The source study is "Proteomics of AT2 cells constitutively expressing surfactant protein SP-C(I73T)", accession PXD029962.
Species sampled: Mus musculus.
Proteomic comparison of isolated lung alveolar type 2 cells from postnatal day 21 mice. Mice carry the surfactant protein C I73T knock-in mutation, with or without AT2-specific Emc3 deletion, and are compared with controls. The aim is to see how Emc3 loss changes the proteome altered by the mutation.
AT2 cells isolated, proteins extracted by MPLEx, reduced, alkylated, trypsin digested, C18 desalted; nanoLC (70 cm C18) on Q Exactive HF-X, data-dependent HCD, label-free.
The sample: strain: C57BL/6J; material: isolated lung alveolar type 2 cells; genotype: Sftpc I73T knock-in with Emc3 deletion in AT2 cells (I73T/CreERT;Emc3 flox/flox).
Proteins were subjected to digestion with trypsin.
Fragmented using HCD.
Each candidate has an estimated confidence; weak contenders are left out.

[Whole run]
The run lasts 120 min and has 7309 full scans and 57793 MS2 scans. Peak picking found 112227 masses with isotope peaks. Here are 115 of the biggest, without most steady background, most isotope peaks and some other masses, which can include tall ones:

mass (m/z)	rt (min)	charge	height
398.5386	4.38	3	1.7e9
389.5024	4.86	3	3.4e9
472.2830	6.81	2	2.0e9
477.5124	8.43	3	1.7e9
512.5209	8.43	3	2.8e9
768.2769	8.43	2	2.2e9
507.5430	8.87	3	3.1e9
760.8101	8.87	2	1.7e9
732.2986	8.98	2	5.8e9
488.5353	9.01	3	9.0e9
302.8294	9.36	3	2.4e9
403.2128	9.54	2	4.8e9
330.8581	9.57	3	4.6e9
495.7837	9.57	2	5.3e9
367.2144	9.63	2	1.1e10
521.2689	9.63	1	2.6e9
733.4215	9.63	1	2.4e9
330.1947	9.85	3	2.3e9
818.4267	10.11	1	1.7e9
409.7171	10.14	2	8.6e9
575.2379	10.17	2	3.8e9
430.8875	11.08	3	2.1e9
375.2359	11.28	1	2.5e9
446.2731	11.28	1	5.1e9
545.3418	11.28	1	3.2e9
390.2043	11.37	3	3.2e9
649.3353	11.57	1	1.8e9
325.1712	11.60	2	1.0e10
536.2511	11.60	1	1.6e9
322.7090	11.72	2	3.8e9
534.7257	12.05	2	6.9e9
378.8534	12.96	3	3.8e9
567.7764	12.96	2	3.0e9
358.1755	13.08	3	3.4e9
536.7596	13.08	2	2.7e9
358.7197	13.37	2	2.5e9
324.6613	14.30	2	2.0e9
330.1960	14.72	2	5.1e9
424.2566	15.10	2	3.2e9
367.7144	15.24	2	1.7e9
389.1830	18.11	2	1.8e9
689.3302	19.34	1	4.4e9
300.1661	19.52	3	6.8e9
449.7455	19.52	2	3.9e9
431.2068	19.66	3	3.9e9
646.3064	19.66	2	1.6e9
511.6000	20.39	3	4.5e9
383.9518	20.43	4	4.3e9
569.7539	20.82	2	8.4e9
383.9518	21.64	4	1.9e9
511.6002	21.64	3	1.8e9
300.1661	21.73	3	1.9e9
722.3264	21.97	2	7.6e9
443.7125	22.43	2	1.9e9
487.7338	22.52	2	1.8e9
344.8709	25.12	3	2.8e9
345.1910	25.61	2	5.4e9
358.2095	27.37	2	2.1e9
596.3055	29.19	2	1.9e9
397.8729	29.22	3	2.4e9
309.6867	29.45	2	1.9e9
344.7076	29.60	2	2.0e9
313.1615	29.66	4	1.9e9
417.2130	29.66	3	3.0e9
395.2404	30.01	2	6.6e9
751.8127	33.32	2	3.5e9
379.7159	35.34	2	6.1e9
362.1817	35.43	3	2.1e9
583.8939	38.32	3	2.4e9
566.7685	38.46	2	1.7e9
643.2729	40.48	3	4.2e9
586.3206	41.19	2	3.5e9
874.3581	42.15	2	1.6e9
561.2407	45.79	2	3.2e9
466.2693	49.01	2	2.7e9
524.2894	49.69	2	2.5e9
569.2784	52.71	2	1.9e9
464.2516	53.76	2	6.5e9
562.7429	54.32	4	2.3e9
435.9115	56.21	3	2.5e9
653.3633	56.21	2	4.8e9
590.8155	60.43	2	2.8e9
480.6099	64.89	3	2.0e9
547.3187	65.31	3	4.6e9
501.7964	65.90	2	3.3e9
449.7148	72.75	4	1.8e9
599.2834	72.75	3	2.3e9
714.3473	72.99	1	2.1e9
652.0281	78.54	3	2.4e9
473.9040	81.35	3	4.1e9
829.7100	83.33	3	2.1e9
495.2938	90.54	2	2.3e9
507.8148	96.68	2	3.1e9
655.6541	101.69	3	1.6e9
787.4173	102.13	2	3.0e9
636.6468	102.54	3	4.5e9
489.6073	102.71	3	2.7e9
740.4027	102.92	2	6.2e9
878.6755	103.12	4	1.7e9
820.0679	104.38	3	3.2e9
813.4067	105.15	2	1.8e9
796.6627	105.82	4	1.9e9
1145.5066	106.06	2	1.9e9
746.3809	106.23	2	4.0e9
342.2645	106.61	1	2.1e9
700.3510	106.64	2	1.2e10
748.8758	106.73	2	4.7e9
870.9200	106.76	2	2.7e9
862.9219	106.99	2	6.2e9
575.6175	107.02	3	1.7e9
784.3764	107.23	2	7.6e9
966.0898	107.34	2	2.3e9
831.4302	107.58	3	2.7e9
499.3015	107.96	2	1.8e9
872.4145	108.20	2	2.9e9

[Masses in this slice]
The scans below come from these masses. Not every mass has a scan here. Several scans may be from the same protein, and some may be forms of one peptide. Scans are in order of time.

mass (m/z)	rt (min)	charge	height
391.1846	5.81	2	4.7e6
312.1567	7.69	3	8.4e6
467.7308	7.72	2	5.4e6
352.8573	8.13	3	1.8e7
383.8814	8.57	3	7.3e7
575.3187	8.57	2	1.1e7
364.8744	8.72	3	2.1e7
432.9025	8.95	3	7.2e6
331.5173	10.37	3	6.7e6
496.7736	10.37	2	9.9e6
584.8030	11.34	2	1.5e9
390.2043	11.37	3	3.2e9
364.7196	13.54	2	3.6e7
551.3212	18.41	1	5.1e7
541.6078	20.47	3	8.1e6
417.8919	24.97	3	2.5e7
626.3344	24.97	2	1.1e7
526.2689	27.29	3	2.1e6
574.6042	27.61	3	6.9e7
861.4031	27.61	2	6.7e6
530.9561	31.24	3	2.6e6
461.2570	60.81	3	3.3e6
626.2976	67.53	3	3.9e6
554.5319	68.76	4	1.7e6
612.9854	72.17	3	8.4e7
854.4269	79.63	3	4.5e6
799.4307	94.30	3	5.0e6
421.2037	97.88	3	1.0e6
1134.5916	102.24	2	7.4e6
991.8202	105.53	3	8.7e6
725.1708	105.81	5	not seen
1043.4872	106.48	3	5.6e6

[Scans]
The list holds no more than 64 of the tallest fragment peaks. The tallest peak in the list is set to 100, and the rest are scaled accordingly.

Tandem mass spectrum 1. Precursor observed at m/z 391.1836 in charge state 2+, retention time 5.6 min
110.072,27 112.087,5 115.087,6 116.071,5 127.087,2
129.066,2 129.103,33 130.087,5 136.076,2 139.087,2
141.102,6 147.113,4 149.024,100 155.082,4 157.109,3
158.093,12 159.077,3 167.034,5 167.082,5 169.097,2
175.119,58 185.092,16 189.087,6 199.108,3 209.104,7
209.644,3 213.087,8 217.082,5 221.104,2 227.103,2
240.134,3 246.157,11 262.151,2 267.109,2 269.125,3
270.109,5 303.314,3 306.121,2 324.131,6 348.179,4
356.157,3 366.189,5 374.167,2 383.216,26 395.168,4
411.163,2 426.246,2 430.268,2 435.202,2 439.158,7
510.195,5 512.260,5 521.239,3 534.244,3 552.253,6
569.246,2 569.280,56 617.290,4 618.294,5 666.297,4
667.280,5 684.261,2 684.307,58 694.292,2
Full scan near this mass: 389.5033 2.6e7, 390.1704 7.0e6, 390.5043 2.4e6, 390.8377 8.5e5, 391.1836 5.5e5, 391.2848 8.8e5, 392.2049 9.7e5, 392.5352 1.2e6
Peak labels:
y1 +R	175.12
y2 +A	246.16
y3 +H	383.22
y4 +E	512.26
y5 +G	569.28
y6 +D	684.31
b2 +PD	213.09
b3 +G	270.11
y1-H2O	157.11
y1-NH3	158.09
y3-NH3	366.19
y5-NH3	552.25
y6-H2O	666.30
y6-NH3	667.28
a2	185.09
internal HA	209.10
internal EH	267.11
internal GEH-H2O	306.12
internal GEH	324.13
internal GEHA	395.17
internal DGEH	439.16
imm H	110.07
imm R-NH3	112.09
Leading candidate: PDGEHAR
Assignment confidence: very high, 99%
Source protein: Heterogeneous nuclear ribonucleoprotein M (Hnrnpm, Q9D0E1)

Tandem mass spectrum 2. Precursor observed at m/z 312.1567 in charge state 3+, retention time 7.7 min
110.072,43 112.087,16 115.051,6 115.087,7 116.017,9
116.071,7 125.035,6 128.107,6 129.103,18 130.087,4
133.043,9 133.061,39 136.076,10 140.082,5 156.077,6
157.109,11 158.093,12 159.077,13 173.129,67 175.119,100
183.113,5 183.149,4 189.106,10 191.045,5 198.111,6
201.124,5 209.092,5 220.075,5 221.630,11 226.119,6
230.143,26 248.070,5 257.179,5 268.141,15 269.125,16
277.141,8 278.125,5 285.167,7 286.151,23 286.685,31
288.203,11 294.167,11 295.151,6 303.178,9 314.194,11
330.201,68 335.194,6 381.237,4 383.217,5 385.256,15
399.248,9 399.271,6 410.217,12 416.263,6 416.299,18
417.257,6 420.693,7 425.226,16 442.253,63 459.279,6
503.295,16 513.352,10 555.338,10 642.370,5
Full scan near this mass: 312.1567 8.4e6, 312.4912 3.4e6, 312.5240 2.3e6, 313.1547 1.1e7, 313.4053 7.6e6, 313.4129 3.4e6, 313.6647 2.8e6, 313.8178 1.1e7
Peak labels:
y1 +R	175.12
y3 +QR	459.28
y3 2+	230.14
y4 2+ +I	286.69
y5 2+ +S	330.20
y6 2+ +C(+57.02)	410.22
y1-H2O	157.11
y1-NH3	158.09
y2-NH3	314.19
y3-NH3	442.25
y3-NH3 2+	221.63
y4-NH3	555.34
y5-NH3	642.37
a2	248.07
imm R-NH3	112.09
imm C(cam)	133.04
Leading candidate: DC(+57.02)SIQRR
Assignment confidence: very high, 98%
Source protein: Pyruvate carboxylase, mitochondrial (Pc, Q05920) (or a close relative)

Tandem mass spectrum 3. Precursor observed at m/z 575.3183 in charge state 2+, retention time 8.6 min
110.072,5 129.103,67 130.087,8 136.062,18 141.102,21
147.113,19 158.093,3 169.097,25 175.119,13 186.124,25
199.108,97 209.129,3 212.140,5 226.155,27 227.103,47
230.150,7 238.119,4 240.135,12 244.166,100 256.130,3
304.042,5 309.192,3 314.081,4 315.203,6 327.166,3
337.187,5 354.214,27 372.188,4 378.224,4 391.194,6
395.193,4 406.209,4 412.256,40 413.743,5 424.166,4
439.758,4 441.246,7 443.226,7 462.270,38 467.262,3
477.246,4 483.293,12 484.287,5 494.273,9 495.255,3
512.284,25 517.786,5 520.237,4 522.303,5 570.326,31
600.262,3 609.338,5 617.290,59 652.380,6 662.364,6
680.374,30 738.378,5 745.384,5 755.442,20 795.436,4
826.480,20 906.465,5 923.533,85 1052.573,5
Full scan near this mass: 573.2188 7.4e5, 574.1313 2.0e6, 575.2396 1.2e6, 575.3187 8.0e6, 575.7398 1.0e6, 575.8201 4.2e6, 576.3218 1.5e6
Peak labels:
y1 +K	147.11
y2 +P	244.17
y3 +A	315.20
y4 +P	412.26
y5 +A	483.29
y6 +S	570.33
y7 +K(+57.02)	755.44
y7 2+	378.22
y8 +A	826.48
y8 2+	413.74
y9 +P	923.53
y9 2+	462.27
y10 +E	1052.57
b2 +PE	227.10
b4 +PA	395.19
b7 +K(+57.02)SA	738.38
b9 +PA	906.47
y1-H2O	129.10
y1-NH3	130.09
y2-H2O	226.16
y10-H2O 2+	517.79
a2	199.11
internal PA-CO	141.10
internal PA	169.10
internal SAP-H2O	238.12
internal APA	240.14
internal SAP	256.13
internal SAPA	327.17
internal APAP	337.19
internal PAK(+57.02)	354.21
internal PAK(+57.02)S	441.25
internal PAK(+57.02)SA	512.28
internal PAK(+57.02)SAP	609.34
Leading candidate: PEPAK(+57.02)SAPAPK
Assignment confidence: high, 90%
Source protein: Histone H2B type 1-C/E/G (H2bc4, Q6ZWY9) (or a close relative)

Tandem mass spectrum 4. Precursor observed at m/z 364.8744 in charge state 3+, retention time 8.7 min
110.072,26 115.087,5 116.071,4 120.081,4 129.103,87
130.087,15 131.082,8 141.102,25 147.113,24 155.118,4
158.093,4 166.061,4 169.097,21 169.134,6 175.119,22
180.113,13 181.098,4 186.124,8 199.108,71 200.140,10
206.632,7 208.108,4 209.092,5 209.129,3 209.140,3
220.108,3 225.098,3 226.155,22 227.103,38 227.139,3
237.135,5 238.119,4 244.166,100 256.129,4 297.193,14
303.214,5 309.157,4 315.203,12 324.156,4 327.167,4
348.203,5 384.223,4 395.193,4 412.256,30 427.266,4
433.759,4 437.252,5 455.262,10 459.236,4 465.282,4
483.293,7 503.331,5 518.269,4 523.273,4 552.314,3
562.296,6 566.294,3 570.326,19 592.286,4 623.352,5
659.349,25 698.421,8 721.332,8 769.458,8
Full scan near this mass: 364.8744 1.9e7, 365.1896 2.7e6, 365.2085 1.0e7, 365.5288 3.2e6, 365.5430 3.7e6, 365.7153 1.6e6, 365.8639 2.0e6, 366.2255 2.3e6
Compared with scan 3, the neutral mass is about 57.02 Da lighter. Recurring here: that scan's b2, b4, y1, y2, y3, y4, y5 and y6. Moved by the same mass, divided by the ion's charge: scan 3's y7 to 698.42, y8 to 769.46, y9 2+ to 433.76.
Peak labels:
y1 +K	147.11
y2 +P	244.17
y3 +A	315.20
y4 +P	412.26
y4 2+	206.63
y5 +A	483.29
y6 +S	570.33
y7 +K	698.42
y8 +A	769.46
y9 2+ +P	433.76
b2 +PE	227.10
b3 +P	324.16
b4 +A	395.19
y1-H2O	129.10
y1-NH3	130.09
y2-H2O	226.16
y2-NH3	227.14
y3-H2O	297.19
y6-H2O	552.31
b2-H2O	209.09
a2	199.11
internal PA-CO	141.10
internal PA	169.10
internal AK	200.14
internal SAP-H2O	238.12
internal SAP	256.13
internal SAPA	327.17
internal PAKS	384.22
internal PAKSA	455.26
Leading candidate: PEPAKSAPAPK
Assignment confidence: very high, 99%
Source protein: Histone H2B type 1-C/E/G (H2bc4, Q6ZWY9) (or a close relative)

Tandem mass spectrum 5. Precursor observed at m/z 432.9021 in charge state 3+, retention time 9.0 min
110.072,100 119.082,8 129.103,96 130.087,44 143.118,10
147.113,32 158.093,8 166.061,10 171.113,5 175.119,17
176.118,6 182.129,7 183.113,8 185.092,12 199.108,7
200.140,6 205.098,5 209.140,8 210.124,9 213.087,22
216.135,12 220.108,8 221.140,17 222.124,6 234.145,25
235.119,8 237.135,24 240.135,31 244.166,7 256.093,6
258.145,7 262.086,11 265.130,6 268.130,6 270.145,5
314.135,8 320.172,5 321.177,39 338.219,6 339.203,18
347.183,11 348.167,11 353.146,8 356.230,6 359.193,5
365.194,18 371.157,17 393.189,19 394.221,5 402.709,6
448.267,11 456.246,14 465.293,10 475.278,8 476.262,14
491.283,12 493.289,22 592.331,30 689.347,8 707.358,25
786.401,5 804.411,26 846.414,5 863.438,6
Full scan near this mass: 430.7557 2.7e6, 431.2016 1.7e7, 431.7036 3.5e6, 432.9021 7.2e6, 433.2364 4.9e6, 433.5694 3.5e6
Peak labels:
y1 +K	147.11
y2 +S	234.15
y3 +S	321.18
y5 +GI	491.28
y6 +T	592.33
y7 +D	707.36
y8 +P	804.41
y8 2+	402.71
b3 +KQV	356.23
b4 +H	493.29
b8	863.44
y1-H2O	129.10
y1-NH3	130.09
y2-H2O	216.14
y7-H2O	689.35
y8-H2O	786.40
b2-NH3	240.14
b3-H2O	338.22
b3-NH3	339.20
b4-H2O	475.28
b4-NH3	476.26
b8-NH3	846.41
a4	465.29
internal GI-CO	143.12
internal GI	171.11
internal PD-CO	185.09
internal VH-CO	209.14
internal PD	213.09
internal HP	235.12
internal VH	237.14
internal GIS	258.15
internal PDT	314.14
internal TGIS	359.19
internal QVH	365.19
internal PDTG	371.16
imm H	110.07
Leading candidate: KQVHPDTGISSK
Assignment confidence: very high, 99%
Source protein: Histone H2B type 1-C/E/G (H2bc4, Q6ZWY9) (or a close relative)

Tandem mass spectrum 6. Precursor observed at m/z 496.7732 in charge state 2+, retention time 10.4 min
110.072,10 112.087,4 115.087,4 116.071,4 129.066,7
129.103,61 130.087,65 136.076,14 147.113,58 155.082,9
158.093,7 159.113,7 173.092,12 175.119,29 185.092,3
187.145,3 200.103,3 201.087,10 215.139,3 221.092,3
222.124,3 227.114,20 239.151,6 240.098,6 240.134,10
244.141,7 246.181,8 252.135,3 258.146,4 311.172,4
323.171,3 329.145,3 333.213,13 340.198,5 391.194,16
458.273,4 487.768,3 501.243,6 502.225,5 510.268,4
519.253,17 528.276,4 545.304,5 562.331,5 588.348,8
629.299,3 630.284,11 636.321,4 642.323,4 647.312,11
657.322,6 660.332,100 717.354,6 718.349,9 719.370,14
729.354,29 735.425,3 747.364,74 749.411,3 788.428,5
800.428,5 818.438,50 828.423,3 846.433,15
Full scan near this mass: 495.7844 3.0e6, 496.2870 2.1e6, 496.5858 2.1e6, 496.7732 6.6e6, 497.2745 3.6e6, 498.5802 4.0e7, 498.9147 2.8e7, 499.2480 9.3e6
Peak labels:
y1 +K	147.11
y2 +V	246.18
y3 +S	333.21
y6 +TSD	636.32
y7 +L	749.41
b2 +SR	244.14
b4 +LT	458.27
b5 +S	545.30
b6 +D	660.33
b7 +S	747.36
b8 +V	846.43
y1-H2O	129.10
y1-NH3	130.09
b2-NH3	227.11
b3-NH3	340.20
b5-NH3	528.28
b6-H2O	642.32
b7-H2O	729.35
b8-H2O	828.42
a7	719.37
a8	818.44
parent-H2O 2+	487.77
internal LT-CO	187.15
internal LT	215.14
imm R-NH3	112.09
Leading candidate: SRLTSDSVK
Assignment confidence: very high, 99%
Source protein: Pyruvate carboxylase, mitochondrial (Pc, Q05920)

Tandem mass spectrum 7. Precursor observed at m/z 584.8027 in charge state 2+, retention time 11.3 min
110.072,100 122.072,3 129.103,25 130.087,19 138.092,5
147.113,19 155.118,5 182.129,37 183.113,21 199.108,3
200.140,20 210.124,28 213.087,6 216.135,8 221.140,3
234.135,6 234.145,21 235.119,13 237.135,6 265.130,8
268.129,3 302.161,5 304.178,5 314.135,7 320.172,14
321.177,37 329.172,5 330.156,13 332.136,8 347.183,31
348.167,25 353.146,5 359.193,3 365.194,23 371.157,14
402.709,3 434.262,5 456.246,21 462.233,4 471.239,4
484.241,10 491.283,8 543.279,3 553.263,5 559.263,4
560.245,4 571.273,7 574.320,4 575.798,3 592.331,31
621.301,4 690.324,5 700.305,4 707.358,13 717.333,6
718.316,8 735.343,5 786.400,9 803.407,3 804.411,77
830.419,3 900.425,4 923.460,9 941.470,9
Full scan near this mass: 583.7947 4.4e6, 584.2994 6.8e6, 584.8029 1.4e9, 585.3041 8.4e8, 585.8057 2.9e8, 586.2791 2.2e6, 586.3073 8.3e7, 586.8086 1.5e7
Compared with scan 5, the neutral mass is about 128.09 Da lighter. Shared peaks include that scan's y1, y2, y3, y5, y6, y7, y8 and y8 2+. Shifted by that mass: that scan's b4 to 365.19 (b3 here), b8 to 735.34 (b7 here).
Peak labels:
y1 +K	147.11
y2 +S	234.15
y3 +S	321.18
y4 +I	434.26
y5 +G	491.28
y6 +T	592.33
y7 +D	707.36
y8 +P	804.41
y8 2+	402.71
y9 +H	941.47
y9 2+	471.24
b3 +QVH	365.19
b7	735.34
y1-H2O	129.10
y1-NH3	130.09
y2-H2O	216.14
y6-H2O	574.32
y8-H2O	786.40
y9-H2O	923.46
y9-H2O 2+	462.23
b2-H2O	210.12
b3-H2O	347.18
b3-NH3	348.17
b5-H2O	559.26
b5-NH3	560.25
b7-H2O	717.33
b7-NH3	718.32
b8-H2O	830.42
a2	200.14
parent-H2O 2+	575.80
internal PD	213.09
internal HP	235.12
internal VH	237.14
internal PDT	314.14
internal TGIS	359.19
internal PDTG	371.16
internal PDTGI	484.24
internal PDTGIS	571.27
imm H	110.07
Leading candidate: QVHPDTGISSK
Assignment confidence: very high, 99%
Source protein: Histone H2B type 1-C/E/G (H2bc4, Q6ZWY9) (or a close relative)

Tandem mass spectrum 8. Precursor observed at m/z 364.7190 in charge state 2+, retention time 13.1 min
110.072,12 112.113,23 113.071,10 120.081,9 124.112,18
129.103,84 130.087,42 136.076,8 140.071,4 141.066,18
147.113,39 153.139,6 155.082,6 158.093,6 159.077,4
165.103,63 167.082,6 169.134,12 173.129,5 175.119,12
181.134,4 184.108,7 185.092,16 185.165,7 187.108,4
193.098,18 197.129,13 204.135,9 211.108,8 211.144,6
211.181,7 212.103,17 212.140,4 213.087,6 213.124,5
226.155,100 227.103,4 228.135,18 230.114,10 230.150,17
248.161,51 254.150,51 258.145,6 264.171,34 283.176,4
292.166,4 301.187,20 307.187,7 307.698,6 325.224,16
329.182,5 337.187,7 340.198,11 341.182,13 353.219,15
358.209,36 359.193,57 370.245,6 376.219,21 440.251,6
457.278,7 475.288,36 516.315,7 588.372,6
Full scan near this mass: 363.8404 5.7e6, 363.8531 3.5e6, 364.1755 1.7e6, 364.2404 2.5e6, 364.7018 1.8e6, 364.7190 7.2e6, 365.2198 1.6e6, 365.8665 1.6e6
Peak labels: none made
Leading candidate: no confident match

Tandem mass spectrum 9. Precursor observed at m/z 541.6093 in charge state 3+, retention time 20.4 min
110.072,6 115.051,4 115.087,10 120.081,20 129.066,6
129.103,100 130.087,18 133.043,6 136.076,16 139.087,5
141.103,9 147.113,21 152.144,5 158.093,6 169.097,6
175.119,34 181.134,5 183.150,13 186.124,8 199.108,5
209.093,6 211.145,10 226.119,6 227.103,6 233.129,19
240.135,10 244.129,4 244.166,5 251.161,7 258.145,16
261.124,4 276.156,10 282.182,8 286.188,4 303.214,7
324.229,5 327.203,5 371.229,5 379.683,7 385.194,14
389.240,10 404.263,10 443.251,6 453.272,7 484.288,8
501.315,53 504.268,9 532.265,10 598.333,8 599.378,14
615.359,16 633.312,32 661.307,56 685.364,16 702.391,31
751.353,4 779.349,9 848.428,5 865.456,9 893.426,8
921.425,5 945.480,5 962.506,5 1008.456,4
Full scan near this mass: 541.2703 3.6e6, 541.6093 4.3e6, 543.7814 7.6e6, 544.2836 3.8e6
Peak labels:
y1 +R	175.12
y2 +K	303.21
y3 +T	404.26
y4 +P	501.32
y4 2+	251.16
y5 +N	615.36
y6 +S	702.39
y7 +Y	865.46
y8 +P	962.51
b2 +GG	115.05
b4 +NR	385.19
b5 +F	532.27
b6 +E	661.31
b7 2+ +P	379.68
b8 +Y	921.43
b9 +S	1008.46
y1-NH3	158.09
y2-NH3	286.19
y4-NH3	484.29
y5-NH3	598.33
y6-NH3	685.36
y7-NH3	848.43
y8-NH3	945.48
a5	504.27
a6	633.31
a8	893.43
internal PT	199.11
internal EP-H2O	209.09
internal EP	227.10
internal PY-CO	233.13
internal PY	261.12
internal PTK	327.20
imm F	120.08
imm Y	136.08
Leading candidate: GGNRFEPYSNPTKR
Assignment confidence: very high, 99%
Source protein: Heterogeneous nuclear ribonucleoprotein M (Hnrnpm, Q9D0E1)

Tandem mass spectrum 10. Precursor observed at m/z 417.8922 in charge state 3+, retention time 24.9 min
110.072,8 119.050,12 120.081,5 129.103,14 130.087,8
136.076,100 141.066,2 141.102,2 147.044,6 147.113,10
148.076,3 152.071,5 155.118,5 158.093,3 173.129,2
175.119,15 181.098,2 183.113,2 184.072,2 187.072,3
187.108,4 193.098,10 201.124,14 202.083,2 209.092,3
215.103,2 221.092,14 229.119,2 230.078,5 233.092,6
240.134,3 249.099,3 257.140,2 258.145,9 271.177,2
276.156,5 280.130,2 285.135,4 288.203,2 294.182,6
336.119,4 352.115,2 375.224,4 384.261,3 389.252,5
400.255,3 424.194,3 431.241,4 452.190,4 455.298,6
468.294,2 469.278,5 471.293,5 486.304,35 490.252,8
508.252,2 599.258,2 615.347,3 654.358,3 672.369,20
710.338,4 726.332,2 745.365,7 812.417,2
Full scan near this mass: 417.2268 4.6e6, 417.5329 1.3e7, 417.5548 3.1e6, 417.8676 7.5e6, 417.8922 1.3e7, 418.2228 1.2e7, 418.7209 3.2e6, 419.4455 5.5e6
Peak labels:
y1 +K	147.11
y2 +E	276.16
y3 +V	375.22
y4 +D	490.25
y6 +GY	710.34
b4	400.26
b5 +A	471.29
y1-H2O	129.10
y1-NH3	130.09
y2-H2O	258.15
internal GYD	336.12
imm Y	136.08
Leading candidate: KSLAAAGYDVEK
Assignment confidence: very high, 99%
Source protein: Histone H1.1 (H1-1, P43275)

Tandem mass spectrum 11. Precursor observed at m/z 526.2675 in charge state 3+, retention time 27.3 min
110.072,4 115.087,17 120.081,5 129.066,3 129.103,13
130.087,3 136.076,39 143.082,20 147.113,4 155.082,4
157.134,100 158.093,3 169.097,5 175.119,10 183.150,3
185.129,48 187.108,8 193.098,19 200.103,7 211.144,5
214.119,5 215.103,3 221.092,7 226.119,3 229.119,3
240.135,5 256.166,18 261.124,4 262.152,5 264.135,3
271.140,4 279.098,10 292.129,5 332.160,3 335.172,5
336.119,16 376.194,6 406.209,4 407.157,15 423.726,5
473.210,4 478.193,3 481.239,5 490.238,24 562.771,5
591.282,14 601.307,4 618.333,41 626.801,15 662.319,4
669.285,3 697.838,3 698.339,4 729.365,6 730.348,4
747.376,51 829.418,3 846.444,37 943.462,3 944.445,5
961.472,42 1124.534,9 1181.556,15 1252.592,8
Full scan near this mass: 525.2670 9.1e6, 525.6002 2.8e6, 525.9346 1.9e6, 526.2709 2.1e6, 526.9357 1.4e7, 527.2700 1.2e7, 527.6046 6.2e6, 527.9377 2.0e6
Peak labels:
y1 +R	175.12
y2 +S	262.15
y3 +N	376.19
y4 +N	490.24
y5 +K	618.33
y6 +E	747.38
y7 +V	846.44
y7 2+	423.73
y8 +D	961.47
y8 2+	481.24
y9 +Y	1124.53
y9 2+	562.77
y10 +G	1181.56
y10 2+	591.28
y11 +A	1252.59
y11 2+	626.80
y12 2+ +A	662.32
y13 2+ +A	697.84
y1-NH3	158.09
y4-NH3	473.21
y6-H2O	729.37
y6-NH3	730.35
y7-NH3	829.42
y8-H2O	943.46
y8-NH3	944.45
internal AA-CO	115.09
internal AG	129.07
internal AA	143.08
internal LA-CO	157.13
internal LA	185.13
internal DV-CO	187.11
internal GY-CO	193.10
internal AAG	200.10
internal AAA	214.12
internal DV	215.10
internal GY	221.09
internal VE	229.12
internal LAA	256.17
internal AAAG	271.14
internal YD	279.10
internal AGY	292.13
internal GYD	336.12
internal AGYD	407.16
imm Y	136.08
y13 2+ M+1	698.34
Leading candidate: S(-18.01)LAAAGYDVEKNNSR
Assignment confidence: high, 90%
Source protein: Histone H1.1 (H1-1, P43275)

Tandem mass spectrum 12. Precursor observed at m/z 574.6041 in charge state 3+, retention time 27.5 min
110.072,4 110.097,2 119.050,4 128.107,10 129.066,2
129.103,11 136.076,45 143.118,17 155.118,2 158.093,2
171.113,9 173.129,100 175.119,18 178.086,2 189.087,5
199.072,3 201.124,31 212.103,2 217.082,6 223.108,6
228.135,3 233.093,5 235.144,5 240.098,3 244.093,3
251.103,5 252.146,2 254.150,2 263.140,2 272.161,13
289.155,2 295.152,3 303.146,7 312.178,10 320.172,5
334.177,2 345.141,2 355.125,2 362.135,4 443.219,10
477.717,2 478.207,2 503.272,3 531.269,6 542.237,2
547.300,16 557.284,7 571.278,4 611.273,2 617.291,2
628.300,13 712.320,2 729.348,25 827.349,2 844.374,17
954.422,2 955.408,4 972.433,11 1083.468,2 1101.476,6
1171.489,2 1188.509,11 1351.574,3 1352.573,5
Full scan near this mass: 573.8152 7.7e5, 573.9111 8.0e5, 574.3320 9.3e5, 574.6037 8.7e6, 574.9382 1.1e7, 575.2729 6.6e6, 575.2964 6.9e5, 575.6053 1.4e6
Peak labels:
y1 +R	175.12
y2 +H	312.18
y3 +M	443.22
y4 +Q	571.28
y5 +G	628.30
y6 +T	729.35
y7 +D	844.37
y8 +Q	972.43
y9 +E	1101.48
y10 +S	1188.51
y11 +Y	1351.57
b2 +TV	201.12
b3 +A	272.16
y1-NH3	158.09
y2-NH3	295.15
y5-NH3	611.27
y6-NH3	712.32
y7-NH3	827.35
y8-H2O	954.42
y8-NH3	955.41
y8-H2O 2+	477.72
y8-NH3 2+	478.21
y9-H2O	1083.47
y9-H2O 2+	542.24
y10-NH3	1171.49
b3-H2O	254.15
a2	173.13
internal VA-CO	143.12
internal VA	171.11
internal SE-CO	189.09
internal SE-H2O	199.07
internal SE	217.08
internal YS-CO	223.11
internal YS-H2O	233.09
internal VY-CO	235.14
internal QD	244.09
internal YS	251.10
internal VY	263.14
internal AVY	334.18
internal SEQ	345.14
imm H	110.07
imm Y	136.08
y11 M+1	1352.57
Leading candidate: TVAVYSEQDTGQMHR
Assignment confidence: very high, 99%
Source protein: Pyruvate carboxylase, mitochondrial (Pc, Q05920)

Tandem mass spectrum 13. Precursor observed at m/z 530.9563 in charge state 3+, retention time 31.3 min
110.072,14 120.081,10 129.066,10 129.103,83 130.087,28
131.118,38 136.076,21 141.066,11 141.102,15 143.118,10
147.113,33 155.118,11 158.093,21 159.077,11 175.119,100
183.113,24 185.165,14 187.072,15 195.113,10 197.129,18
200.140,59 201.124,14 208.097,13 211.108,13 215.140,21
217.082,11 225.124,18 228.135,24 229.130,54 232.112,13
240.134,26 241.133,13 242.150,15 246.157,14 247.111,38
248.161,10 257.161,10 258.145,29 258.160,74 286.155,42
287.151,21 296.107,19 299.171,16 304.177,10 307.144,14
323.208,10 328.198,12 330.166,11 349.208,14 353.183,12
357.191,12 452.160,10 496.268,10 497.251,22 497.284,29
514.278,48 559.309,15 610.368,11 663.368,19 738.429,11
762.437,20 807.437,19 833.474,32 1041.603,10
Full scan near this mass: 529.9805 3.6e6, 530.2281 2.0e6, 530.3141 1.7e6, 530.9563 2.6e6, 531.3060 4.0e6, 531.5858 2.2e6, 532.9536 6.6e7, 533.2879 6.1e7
Peak labels:
y1 +K	147.11
y6	807.44
b2 +LQ	242.15
b3 +G	299.17
y1-H2O	129.10
y1-NH3	130.09
y2-H2O	257.16
y2-NH3	258.15
b2-NH3	225.12
imm Y	136.08
Leading candidate: LQGEVEKYQQLQK
Assignment confidence: high, 90%
Source protein: Prefoldin subunit 6 (Pfdn6, Q03958)

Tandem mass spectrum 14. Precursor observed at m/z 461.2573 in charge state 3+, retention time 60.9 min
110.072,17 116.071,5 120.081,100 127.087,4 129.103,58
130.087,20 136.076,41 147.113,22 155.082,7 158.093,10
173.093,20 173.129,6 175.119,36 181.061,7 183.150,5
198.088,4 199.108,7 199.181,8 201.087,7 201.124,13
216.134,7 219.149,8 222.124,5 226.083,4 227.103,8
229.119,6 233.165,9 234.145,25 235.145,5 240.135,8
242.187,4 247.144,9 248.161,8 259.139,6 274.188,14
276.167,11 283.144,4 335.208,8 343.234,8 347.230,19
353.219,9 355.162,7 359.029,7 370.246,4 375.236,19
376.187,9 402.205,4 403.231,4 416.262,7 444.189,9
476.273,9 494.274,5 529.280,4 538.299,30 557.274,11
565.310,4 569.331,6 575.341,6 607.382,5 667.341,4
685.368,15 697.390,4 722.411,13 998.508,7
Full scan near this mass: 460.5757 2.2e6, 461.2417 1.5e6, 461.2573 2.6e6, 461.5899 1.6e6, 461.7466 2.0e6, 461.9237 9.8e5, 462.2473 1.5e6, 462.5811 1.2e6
Peak labels:
y1 +R	175.12
y2 +T	276.17
y3 +V	375.24
y4 +Y	538.30
y5 +F	685.37
b2 +KL	242.19
b3 +T	343.23
b5 +PE	569.33
b6 +Q	697.39
y1-NH3	158.09
y2-NH3	259.14
internal PEQ	355.16
imm F	120.08
imm Y	136.08
Leading candidate: KLTPEQFYVTR
Assignment confidence: very high, 99%
Source protein: Methionine-R-sulfoxide reductase B2, mitochondrial (Msrb2, Q78J03)

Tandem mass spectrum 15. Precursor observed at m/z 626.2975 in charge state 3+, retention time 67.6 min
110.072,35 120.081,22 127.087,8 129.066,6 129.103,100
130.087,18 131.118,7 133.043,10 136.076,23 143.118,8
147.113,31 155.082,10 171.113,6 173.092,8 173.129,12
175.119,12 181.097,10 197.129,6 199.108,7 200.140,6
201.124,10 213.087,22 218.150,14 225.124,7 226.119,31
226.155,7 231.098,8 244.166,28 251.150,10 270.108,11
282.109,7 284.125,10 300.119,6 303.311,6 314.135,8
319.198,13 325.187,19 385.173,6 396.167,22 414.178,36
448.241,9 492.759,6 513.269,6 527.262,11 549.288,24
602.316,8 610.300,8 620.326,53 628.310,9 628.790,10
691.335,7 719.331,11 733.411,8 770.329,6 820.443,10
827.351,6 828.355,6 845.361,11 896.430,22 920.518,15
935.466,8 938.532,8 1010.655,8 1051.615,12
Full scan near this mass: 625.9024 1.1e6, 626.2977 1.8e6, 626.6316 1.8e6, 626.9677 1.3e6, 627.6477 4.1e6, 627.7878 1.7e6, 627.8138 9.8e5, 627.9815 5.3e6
Peak labels:
y1 +K	147.11
y2 +A	218.15
y3 +T	319.20
y4 +E	448.24
y5 +T	549.29
y6 +A	620.33
y7 +L	733.41
y8 +S	820.44
y9 +D	935.47
b3 +EFH	414.18
b4 +I	527.26
b5 +T	628.31
b7 +C(+57.02)G	845.36
y1-H2O	129.10
y1-NH3	130.09
y2-H2O	200.14
y2-NH3	201.12
y6-H2O	602.32
b3-H2O	396.17
b5-H2O	610.30
b6-H2O	770.33
b7-H2O	827.35
internal GP-CO	127.09
internal GP	155.08
internal AT	173.09
internal PD	213.09
internal TE	231.10
internal HI	251.15
internal GPD	270.11
internal PDS-H2O	282.11
internal PDS	300.12
imm H	110.07
imm F	120.08
imm C(cam)	133.04
b7-H2O M+1	828.36
Leading candidate: EFHITC(+57.02)GPDSLATETAK
Assignment confidence: very high, 99%
Source protein: Presequence protease, mitochondrial (Pitrm1, Q8K411)

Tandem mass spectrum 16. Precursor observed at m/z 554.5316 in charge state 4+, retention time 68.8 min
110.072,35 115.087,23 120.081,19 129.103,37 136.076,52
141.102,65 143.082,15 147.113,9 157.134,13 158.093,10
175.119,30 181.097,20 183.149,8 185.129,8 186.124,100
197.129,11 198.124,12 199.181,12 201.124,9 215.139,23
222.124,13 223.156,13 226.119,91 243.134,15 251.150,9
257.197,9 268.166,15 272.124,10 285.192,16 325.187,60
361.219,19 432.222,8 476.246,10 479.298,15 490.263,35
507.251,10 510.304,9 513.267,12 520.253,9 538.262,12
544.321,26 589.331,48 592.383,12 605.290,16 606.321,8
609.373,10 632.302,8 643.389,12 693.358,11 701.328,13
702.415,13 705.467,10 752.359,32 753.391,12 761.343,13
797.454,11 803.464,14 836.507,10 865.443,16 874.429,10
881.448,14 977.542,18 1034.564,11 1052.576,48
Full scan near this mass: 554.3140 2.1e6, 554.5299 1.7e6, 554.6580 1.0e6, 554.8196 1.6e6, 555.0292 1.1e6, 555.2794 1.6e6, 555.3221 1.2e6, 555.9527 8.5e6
Peak labels:
y1 +R	175.12
y5	544.32
y6 +V	643.39
b2 +HI	251.15
b5 +DTA	538.26
b6 +Y	701.33
y1-NH3	158.09
b5-H2O	520.25
a2	223.16
imm H	110.07
imm Y	136.08
Leading candidate: HIDTAYVYQTENHVGQAIR
Assignment confidence: high, 90%
Source protein: Aldo-keto reductase family 1, member C19 (Akr1c19, G3X9Y6)

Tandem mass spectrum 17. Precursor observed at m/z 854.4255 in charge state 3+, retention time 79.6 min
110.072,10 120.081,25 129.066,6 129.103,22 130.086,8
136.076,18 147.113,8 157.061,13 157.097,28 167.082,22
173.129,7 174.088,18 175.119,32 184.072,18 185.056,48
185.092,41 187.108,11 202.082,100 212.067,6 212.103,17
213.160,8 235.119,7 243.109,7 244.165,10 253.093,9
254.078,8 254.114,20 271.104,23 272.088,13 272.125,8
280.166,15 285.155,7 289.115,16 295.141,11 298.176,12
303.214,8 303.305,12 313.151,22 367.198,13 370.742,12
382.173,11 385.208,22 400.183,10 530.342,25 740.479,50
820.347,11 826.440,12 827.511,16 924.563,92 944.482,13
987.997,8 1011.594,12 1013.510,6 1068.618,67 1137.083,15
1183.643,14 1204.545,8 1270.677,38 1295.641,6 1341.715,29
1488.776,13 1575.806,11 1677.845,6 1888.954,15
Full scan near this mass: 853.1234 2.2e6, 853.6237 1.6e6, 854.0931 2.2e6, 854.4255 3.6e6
Peak labels:
y1 +R	175.12
y2 +K	303.21
y5 +GGI	530.34
y7 +PL	740.48
y7 2+	370.74
y8 +S	827.51
y9 +P	924.56
y10 +S	1011.59
y11 +G	1068.62
y12 +D	1183.64
y13 +S	1270.68
y14 +A	1341.72
y15 +F	1488.78
y16 +S	1575.81
y19 2+ +PNT	944.48
y20 2+ +S	988.00
b2 +NS	202.08
b3 +S	289.12
b2-H2O	184.07
b2-NH3	185.06
b3-H2O	271.10
b3-NH3	272.09
a2	174.09
internal SP-CO	157.10
internal SP-H2O	167.08
internal SP	185.09
internal PN	212.10
internal SSP-H2O	254.11
internal SSP	272.13
internal PSI-H2O	280.17
internal PNT-H2O	295.14
internal PSI	298.18
internal PNT	313.15
internal SPSI	385.21
internal SPNT	400.18
imm F	120.08
Leading candidate: NSSPSISPNTSFASDGSPSPLGGIKR with an M+1 precursor
Assignment confidence: low, 45%
Other possibilities: another sequence or form - low, 55%
Source protein: 5'-3' exoribonuclease 2 (Xrn2, Q9DBR1), if the peptide is right

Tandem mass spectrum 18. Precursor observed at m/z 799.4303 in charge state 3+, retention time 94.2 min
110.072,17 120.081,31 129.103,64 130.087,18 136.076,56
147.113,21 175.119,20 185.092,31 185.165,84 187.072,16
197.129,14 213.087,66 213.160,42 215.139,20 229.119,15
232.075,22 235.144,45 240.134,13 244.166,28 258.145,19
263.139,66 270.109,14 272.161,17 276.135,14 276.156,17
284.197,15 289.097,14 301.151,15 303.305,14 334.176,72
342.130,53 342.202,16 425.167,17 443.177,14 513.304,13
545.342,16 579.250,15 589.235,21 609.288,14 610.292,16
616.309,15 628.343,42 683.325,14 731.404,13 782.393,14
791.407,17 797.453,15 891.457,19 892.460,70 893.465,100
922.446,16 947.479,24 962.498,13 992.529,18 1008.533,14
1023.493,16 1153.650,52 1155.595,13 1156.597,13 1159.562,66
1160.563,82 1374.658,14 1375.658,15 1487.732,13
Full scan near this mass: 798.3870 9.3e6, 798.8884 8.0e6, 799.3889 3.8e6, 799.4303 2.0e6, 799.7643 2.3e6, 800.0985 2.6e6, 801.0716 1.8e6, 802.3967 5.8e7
Peak labels:
y1 +K	147.11
y5	545.34
y7 +GE	731.40
y9 +SE	947.48
y11 +PD	1159.56
b2 +LV	213.16
b9	797.45
y1-H2O	129.10
y1-NH3	130.09
y15-H2O 2+	791.41
y19-H2O 2+	962.50
a2	185.17
y11 M+1	1160.56
Leading candidate: LVGQGATAVLLDVPDSEGEAQAKK
Assignment confidence: high, 90%
Source protein: 3-hydroxyacyl-CoA dehydrogenase type-2 (Hsd17b10, A2AFQ2)

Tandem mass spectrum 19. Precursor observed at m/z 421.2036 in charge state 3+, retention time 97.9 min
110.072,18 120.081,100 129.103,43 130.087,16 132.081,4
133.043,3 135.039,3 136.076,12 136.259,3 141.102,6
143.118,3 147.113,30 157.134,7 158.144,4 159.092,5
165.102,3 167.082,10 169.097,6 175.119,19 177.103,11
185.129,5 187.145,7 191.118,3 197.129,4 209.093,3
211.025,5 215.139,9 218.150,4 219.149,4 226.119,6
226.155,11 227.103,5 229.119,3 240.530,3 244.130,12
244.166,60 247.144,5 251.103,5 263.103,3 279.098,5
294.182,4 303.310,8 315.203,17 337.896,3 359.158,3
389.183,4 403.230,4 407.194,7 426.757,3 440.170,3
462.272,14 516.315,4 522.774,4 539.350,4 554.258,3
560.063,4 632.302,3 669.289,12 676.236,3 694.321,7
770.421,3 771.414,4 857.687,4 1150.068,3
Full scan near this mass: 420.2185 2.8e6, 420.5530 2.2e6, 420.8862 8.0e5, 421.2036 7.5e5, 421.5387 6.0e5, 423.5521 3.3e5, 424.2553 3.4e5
Peak labels:
y1 +K	147.11
y2 +P	244.17
y3 +A	315.20
y4 +F	462.27
b2 +KD	244.13
b3 +Y	407.19
b4 +F	554.26
b5 +D	669.29
y1-H2O	129.10
y1-NH3	130.09
y2-H2O	226.16
b2-H2O	226.12
b2-NH3	227.10
b3-H2O	389.18
internal AP-CO	141.10
internal AP	169.10
internal DY-CO	251.10
internal FD	263.10
internal DY	279.10
imm F	120.08
imm Y	136.08
Leading candidate: KDYFDMFAPK
Assignment confidence: very high, 99%
Source protein: Paxillin (Pxn, Q8VI36)

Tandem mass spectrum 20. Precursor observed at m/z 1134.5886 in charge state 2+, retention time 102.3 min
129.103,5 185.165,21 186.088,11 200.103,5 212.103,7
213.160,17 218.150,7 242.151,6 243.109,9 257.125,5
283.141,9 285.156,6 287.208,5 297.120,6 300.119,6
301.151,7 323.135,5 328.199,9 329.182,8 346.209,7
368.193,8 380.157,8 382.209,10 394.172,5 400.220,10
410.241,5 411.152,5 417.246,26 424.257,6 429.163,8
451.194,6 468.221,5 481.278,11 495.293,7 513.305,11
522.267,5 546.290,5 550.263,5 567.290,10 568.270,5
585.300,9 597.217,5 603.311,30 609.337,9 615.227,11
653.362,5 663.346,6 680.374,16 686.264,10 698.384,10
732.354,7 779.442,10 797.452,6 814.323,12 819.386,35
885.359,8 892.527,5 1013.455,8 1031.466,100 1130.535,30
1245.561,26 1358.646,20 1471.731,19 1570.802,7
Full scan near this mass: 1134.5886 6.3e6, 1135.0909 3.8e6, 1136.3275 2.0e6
Against scan 18, the neutral mass is about 128.11 Da lighter. Shared peaks include that scan's b2 and b9. Moved by the same mass: that scan's y5 to 417.25 (y4 here), y7 to 603.31 (y6 here), y9 to 819.39 (y8 here), y11 to 1031.47 (y10 here).
Peak labels:
y2 +AK	218.15
y3 +Q	346.21
y4 +A	417.25
y5 +E	546.29
y6 +G	603.31
y7 +E	732.35
y8 +S	819.39
y10 +PD	1031.47
y11 +V	1130.54
y12 +D	1245.56
y13 +L	1358.65
y14 +L	1471.73
y15 +V	1570.80
b2 +LV	213.16
b8	698.38
b9 +V	797.45
y1-H2O	129.10
y3-H2O	328.20
y3-NH3	329.18
y4-NH3	400.22
y6-H2O	585.30
y10-H2O	1013.46
b7-H2O	609.34
b8-H2O	680.37
b9-H2O	779.44
b10-H2O	892.53
a2	185.17
internal GQ	186.09
internal AQ	200.10
internal GQG	243.11
internal QGA	257.13
internal VGQ	285.16
internal PDS	300.12
internal GATA	301.15
internal PDSE	429.16
internal PDSEGE	615.23
Leading candidate: LVGQGATAVLLDVPDSEGEAQAK
Assignment confidence: very high, 99%
Source protein: 3-hydroxyacyl-CoA dehydrogenase type-2 (Hsd17b10, A2AFQ2)

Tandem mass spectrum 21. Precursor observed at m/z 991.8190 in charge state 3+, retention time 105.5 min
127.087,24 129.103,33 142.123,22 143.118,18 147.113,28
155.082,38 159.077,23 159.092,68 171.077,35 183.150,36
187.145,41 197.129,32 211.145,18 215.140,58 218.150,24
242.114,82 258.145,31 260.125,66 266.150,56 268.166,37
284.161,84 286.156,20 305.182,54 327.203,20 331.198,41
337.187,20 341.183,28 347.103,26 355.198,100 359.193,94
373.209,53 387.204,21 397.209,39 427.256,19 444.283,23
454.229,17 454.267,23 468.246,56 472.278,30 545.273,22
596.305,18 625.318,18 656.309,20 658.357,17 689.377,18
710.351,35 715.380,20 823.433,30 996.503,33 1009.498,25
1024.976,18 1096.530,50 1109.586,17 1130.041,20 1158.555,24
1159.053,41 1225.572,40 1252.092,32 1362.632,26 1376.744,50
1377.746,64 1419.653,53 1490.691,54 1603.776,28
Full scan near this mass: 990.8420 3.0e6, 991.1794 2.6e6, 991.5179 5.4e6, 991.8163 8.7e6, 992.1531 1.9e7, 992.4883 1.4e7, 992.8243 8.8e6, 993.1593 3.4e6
Peak labels:
y1 +K	147.11
y2 +A	218.15
y3 +S	305.18
y4 +Y	468.25
y5 +Q	596.31
y6 +N	710.35
y7 +L	823.43
y9 +GE	1009.50
y10 +S	1096.53
y11 +E	1225.57
y12 +H	1362.63
y13 +G	1419.65
y14 +A	1490.69
y15 +I	1603.78
y19 2+	1024.98
y21 2+ +PL	1130.04
y22 2+ +G	1158.56
b2 +IT	215.14
b4 +SA	373.21
b5 +V	472.28
b6 +W	658.36
b7 +G	715.38
y1-H2O	129.10
b2-H2O	197.13
b3-H2O	284.16
b4-H2O	355.20
b5-H2O	454.27
a2	187.15
a5	444.28
internal GP-CO	127.09
internal GP	155.08
internal SA	159.08
internal PL-CO	183.15
internal PL	211.15
internal TSA-H2O	242.11
internal SAV	258.15
internal TSA	260.13
internal GPL	268.17
internal VW	286.16
internal GEC(+57.02)	347.10
internal TSAV	359.19
internal PLGE	397.21
internal PLGEC(+57.02)V	656.31
imm W	159.09
y22 2+ M+1	1159.05
Leading candidate: ITSAVWGPLGEC(+57.02)VIAGHESGELNQYSAK
Assignment confidence: very high, 99%
Source protein: Eukaryotic translation initiation factor 3 subunit I (Eif3i, Q9QZD9)

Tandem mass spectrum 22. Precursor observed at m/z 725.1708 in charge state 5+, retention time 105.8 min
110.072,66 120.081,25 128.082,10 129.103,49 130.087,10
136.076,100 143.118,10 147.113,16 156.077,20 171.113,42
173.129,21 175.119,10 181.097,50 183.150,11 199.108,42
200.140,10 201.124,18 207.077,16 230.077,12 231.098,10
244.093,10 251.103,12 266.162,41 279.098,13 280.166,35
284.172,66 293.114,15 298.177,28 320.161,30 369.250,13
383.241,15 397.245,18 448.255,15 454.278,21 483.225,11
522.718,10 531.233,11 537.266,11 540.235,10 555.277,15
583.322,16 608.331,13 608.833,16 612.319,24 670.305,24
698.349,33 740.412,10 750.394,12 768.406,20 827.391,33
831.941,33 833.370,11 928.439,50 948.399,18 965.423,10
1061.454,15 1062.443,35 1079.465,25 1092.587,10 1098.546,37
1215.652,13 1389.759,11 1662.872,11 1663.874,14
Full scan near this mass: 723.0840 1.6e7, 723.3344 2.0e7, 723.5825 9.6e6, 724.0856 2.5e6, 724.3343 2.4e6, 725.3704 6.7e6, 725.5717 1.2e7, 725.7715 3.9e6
Peak labels:
y1 +K	147.11
y2 +H	284.17
y3 +V	383.24
y4 +A	454.28
y5 +E	583.32
y6 +D	698.35
y7 +E	827.39
y8 +T	928.44
y10 +GL	1098.55
y16	1662.87
y16 2+	831.94
b2 +QD	244.09
b8	965.42
b9 +N	1079.47
b9 2+	540.24
y1-H2O	129.10
y1-NH3	130.09
y2-H2O	266.16
b5-NH3	555.28
b6-NH3	670.31
b7-NH3	833.37
b8-NH3	948.40
b9-H2O	1061.45
b9-NH3	1062.44
b9-H2O 2+	531.23
internal IG-CO	143.12
internal IG	171.11
internal TV-CO	173.13
internal PT-H2O	181.10
internal PT	199.11
internal TV	201.12
internal DN	230.08
internal TE	231.10
internal DY-CO	251.10
internal DY	279.10
internal PTV-H2O	280.17
internal PTV	298.18
internal PTVV	397.25
imm H	110.07
imm F	120.08
imm Y	136.08
y16 M+1	1663.87
Leading candidate: QDSKLDYDNIPTVVFSHPPIGTVGLTEDEAVHK
Assignment confidence: high, 90%
Source protein: Glutathione reductase, mitochondrial (Gsr, P47791)

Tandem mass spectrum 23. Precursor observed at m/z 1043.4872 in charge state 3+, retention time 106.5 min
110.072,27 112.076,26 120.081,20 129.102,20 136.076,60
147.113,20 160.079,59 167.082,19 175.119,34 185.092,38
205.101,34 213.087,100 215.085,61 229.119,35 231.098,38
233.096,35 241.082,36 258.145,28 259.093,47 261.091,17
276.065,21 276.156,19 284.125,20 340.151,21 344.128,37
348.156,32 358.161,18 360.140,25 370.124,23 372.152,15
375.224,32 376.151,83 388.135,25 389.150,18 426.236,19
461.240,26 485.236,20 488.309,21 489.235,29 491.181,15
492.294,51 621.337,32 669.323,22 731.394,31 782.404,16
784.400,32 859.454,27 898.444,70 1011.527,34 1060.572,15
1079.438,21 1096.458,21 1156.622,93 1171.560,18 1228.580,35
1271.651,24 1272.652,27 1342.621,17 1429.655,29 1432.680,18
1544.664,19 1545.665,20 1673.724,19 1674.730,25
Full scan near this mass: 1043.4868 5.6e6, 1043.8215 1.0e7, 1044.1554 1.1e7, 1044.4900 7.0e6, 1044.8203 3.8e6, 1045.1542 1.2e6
Peak labels:
y1 +K	147.11
y2 +E	276.16
y3 +V	375.22
y4 +I	488.31
y6 +NE	731.39
y7 +Q	859.45
y10 +PSI	1156.62
y11 +D	1271.65
b10	1096.46
y1-H2O	129.10
y2-H2O	258.15
b10-NH3	1079.44
internal APD	284.13
internal QNE	372.15
internal PDY	376.15
internal LC(+57.02)D	389.15
internal PSIQ	426.24
internal IQNE	485.24
internal PDYI	489.24
internal PSIQNE	669.32
imm F	120.08
imm Y	136.08
y11 M+1	1272.65
Leading candidate: FMNSGQTC(+57.02)VAPDYILC(+57.02)DPSIQNEIVEK
Assignment confidence: high, 90%
Source protein: Aldehyde dehydrogenase, dimeric NADP-preferring (Aldh3a1, P47739)

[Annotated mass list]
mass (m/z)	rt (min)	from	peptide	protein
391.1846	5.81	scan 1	PDGEHAR	Hnrnpm
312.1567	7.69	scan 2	DC(+57.02)SIQRR	Pc (or a close relative)
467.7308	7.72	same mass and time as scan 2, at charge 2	DC(+57.02)SIQRR	Pc (or a close relative)
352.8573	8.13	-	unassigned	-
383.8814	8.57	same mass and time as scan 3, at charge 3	PEPAK(+57.02)SAPAPK	H2bc4 (or a close relative)
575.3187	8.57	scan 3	PEPAK(+57.02)SAPAPK	H2bc4 (or a close relative)
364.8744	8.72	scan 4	PEPAKSAPAPK	H2bc4 (or a close relative)
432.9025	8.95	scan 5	KQVHPDTGISSK	H2bc4 (or a close relative)
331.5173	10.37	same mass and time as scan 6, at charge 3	SRLTSDSVK	Pc
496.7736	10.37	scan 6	SRLTSDSVK	Pc
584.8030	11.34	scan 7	QVHPDTGISSK	H2bc4 (or a close relative)
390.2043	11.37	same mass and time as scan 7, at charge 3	QVHPDTGISSK	H2bc4 (or a close relative)
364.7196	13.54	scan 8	unassigned	-
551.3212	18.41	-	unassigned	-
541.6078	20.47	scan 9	GGNRFEPYSNPTKR	Hnrnpm
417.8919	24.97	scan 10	KSLAAAGYDVEK	H1-1
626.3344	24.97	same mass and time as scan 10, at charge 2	KSLAAAGYDVEK	H1-1
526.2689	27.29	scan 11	S(-18.01)LAAAGYDVEKNNSR	H1-1
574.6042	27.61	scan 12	TVAVYSEQDTGQMHR	Pc
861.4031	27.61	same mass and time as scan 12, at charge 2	TVAVYSEQDTGQMHR	Pc
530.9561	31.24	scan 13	LQGEVEKYQQLQK	Pfdn6
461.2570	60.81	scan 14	KLTPEQFYVTR	Msrb2
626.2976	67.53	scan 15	EFHITC(+57.02)GPDSLATETAK	Pitrm1
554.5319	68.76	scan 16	HIDTAYVYQTENHVGQAIR	Akr1c19
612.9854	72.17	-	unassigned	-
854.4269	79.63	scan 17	NSSPSISPNTSFASDGSPSPLGGIKR with an M+1 precursor (only a guess)	Xrn2, if the peptide is right
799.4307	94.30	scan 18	LVGQGATAVLLDVPDSEGEAQAKK	Hsd17b10
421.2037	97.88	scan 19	KDYFDMFAPK	Pxn
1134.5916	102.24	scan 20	LVGQGATAVLLDVPDSEGEAQAK	Hsd17b10
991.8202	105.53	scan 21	ITSAVWGPLGEC(+57.02)VIAGHESGELNQYSAK	Eif3i
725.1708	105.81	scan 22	QDSKLDYDNIPTVVFSHPPIGTVGLTEDEAVHK	Gsr
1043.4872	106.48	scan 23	FMNSGQTC(+57.02)VAPDYILC(+57.02)DPSIQNEIVEK	Aldh3a1

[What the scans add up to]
- Scans 1 and 9: 2 peptides of Heterogeneous nuclear ribonucleoprotein M (Hnrnpm, Q9D0E1). These scans cover residues 56-69 and 147-153 of its 729 residues.
- Scans 2, 6 and 12: 3 peptides of Pyruvate carboxylase, mitochondrial (Pc, Q05920). These scans cover residues 63-77, 264-270 and 289-297 of its 1178 residues. 1 of the peptides could also come from a close relative.
- Scans 3, 4, 5 and 7: 3 peptides of Histone H2B type 1-C/E/G (H2bc4, Q6ZWY9). These scans cover residues 2-12 and 47-58 of its 126 residues. Each could also come from a close relative.
- Scans 10 and 11: 2 peptides of Histone H1.1 (H1-1, P43275). These scans cover residues 66-81 of its 213 residues.
- Scans 18 and 20: 2 peptides of 3-hydroxyacyl-CoA dehydrogenase type-2 (Hsd17b10, A2AFQ2). These scans cover residues 30-53 of its 271 residues.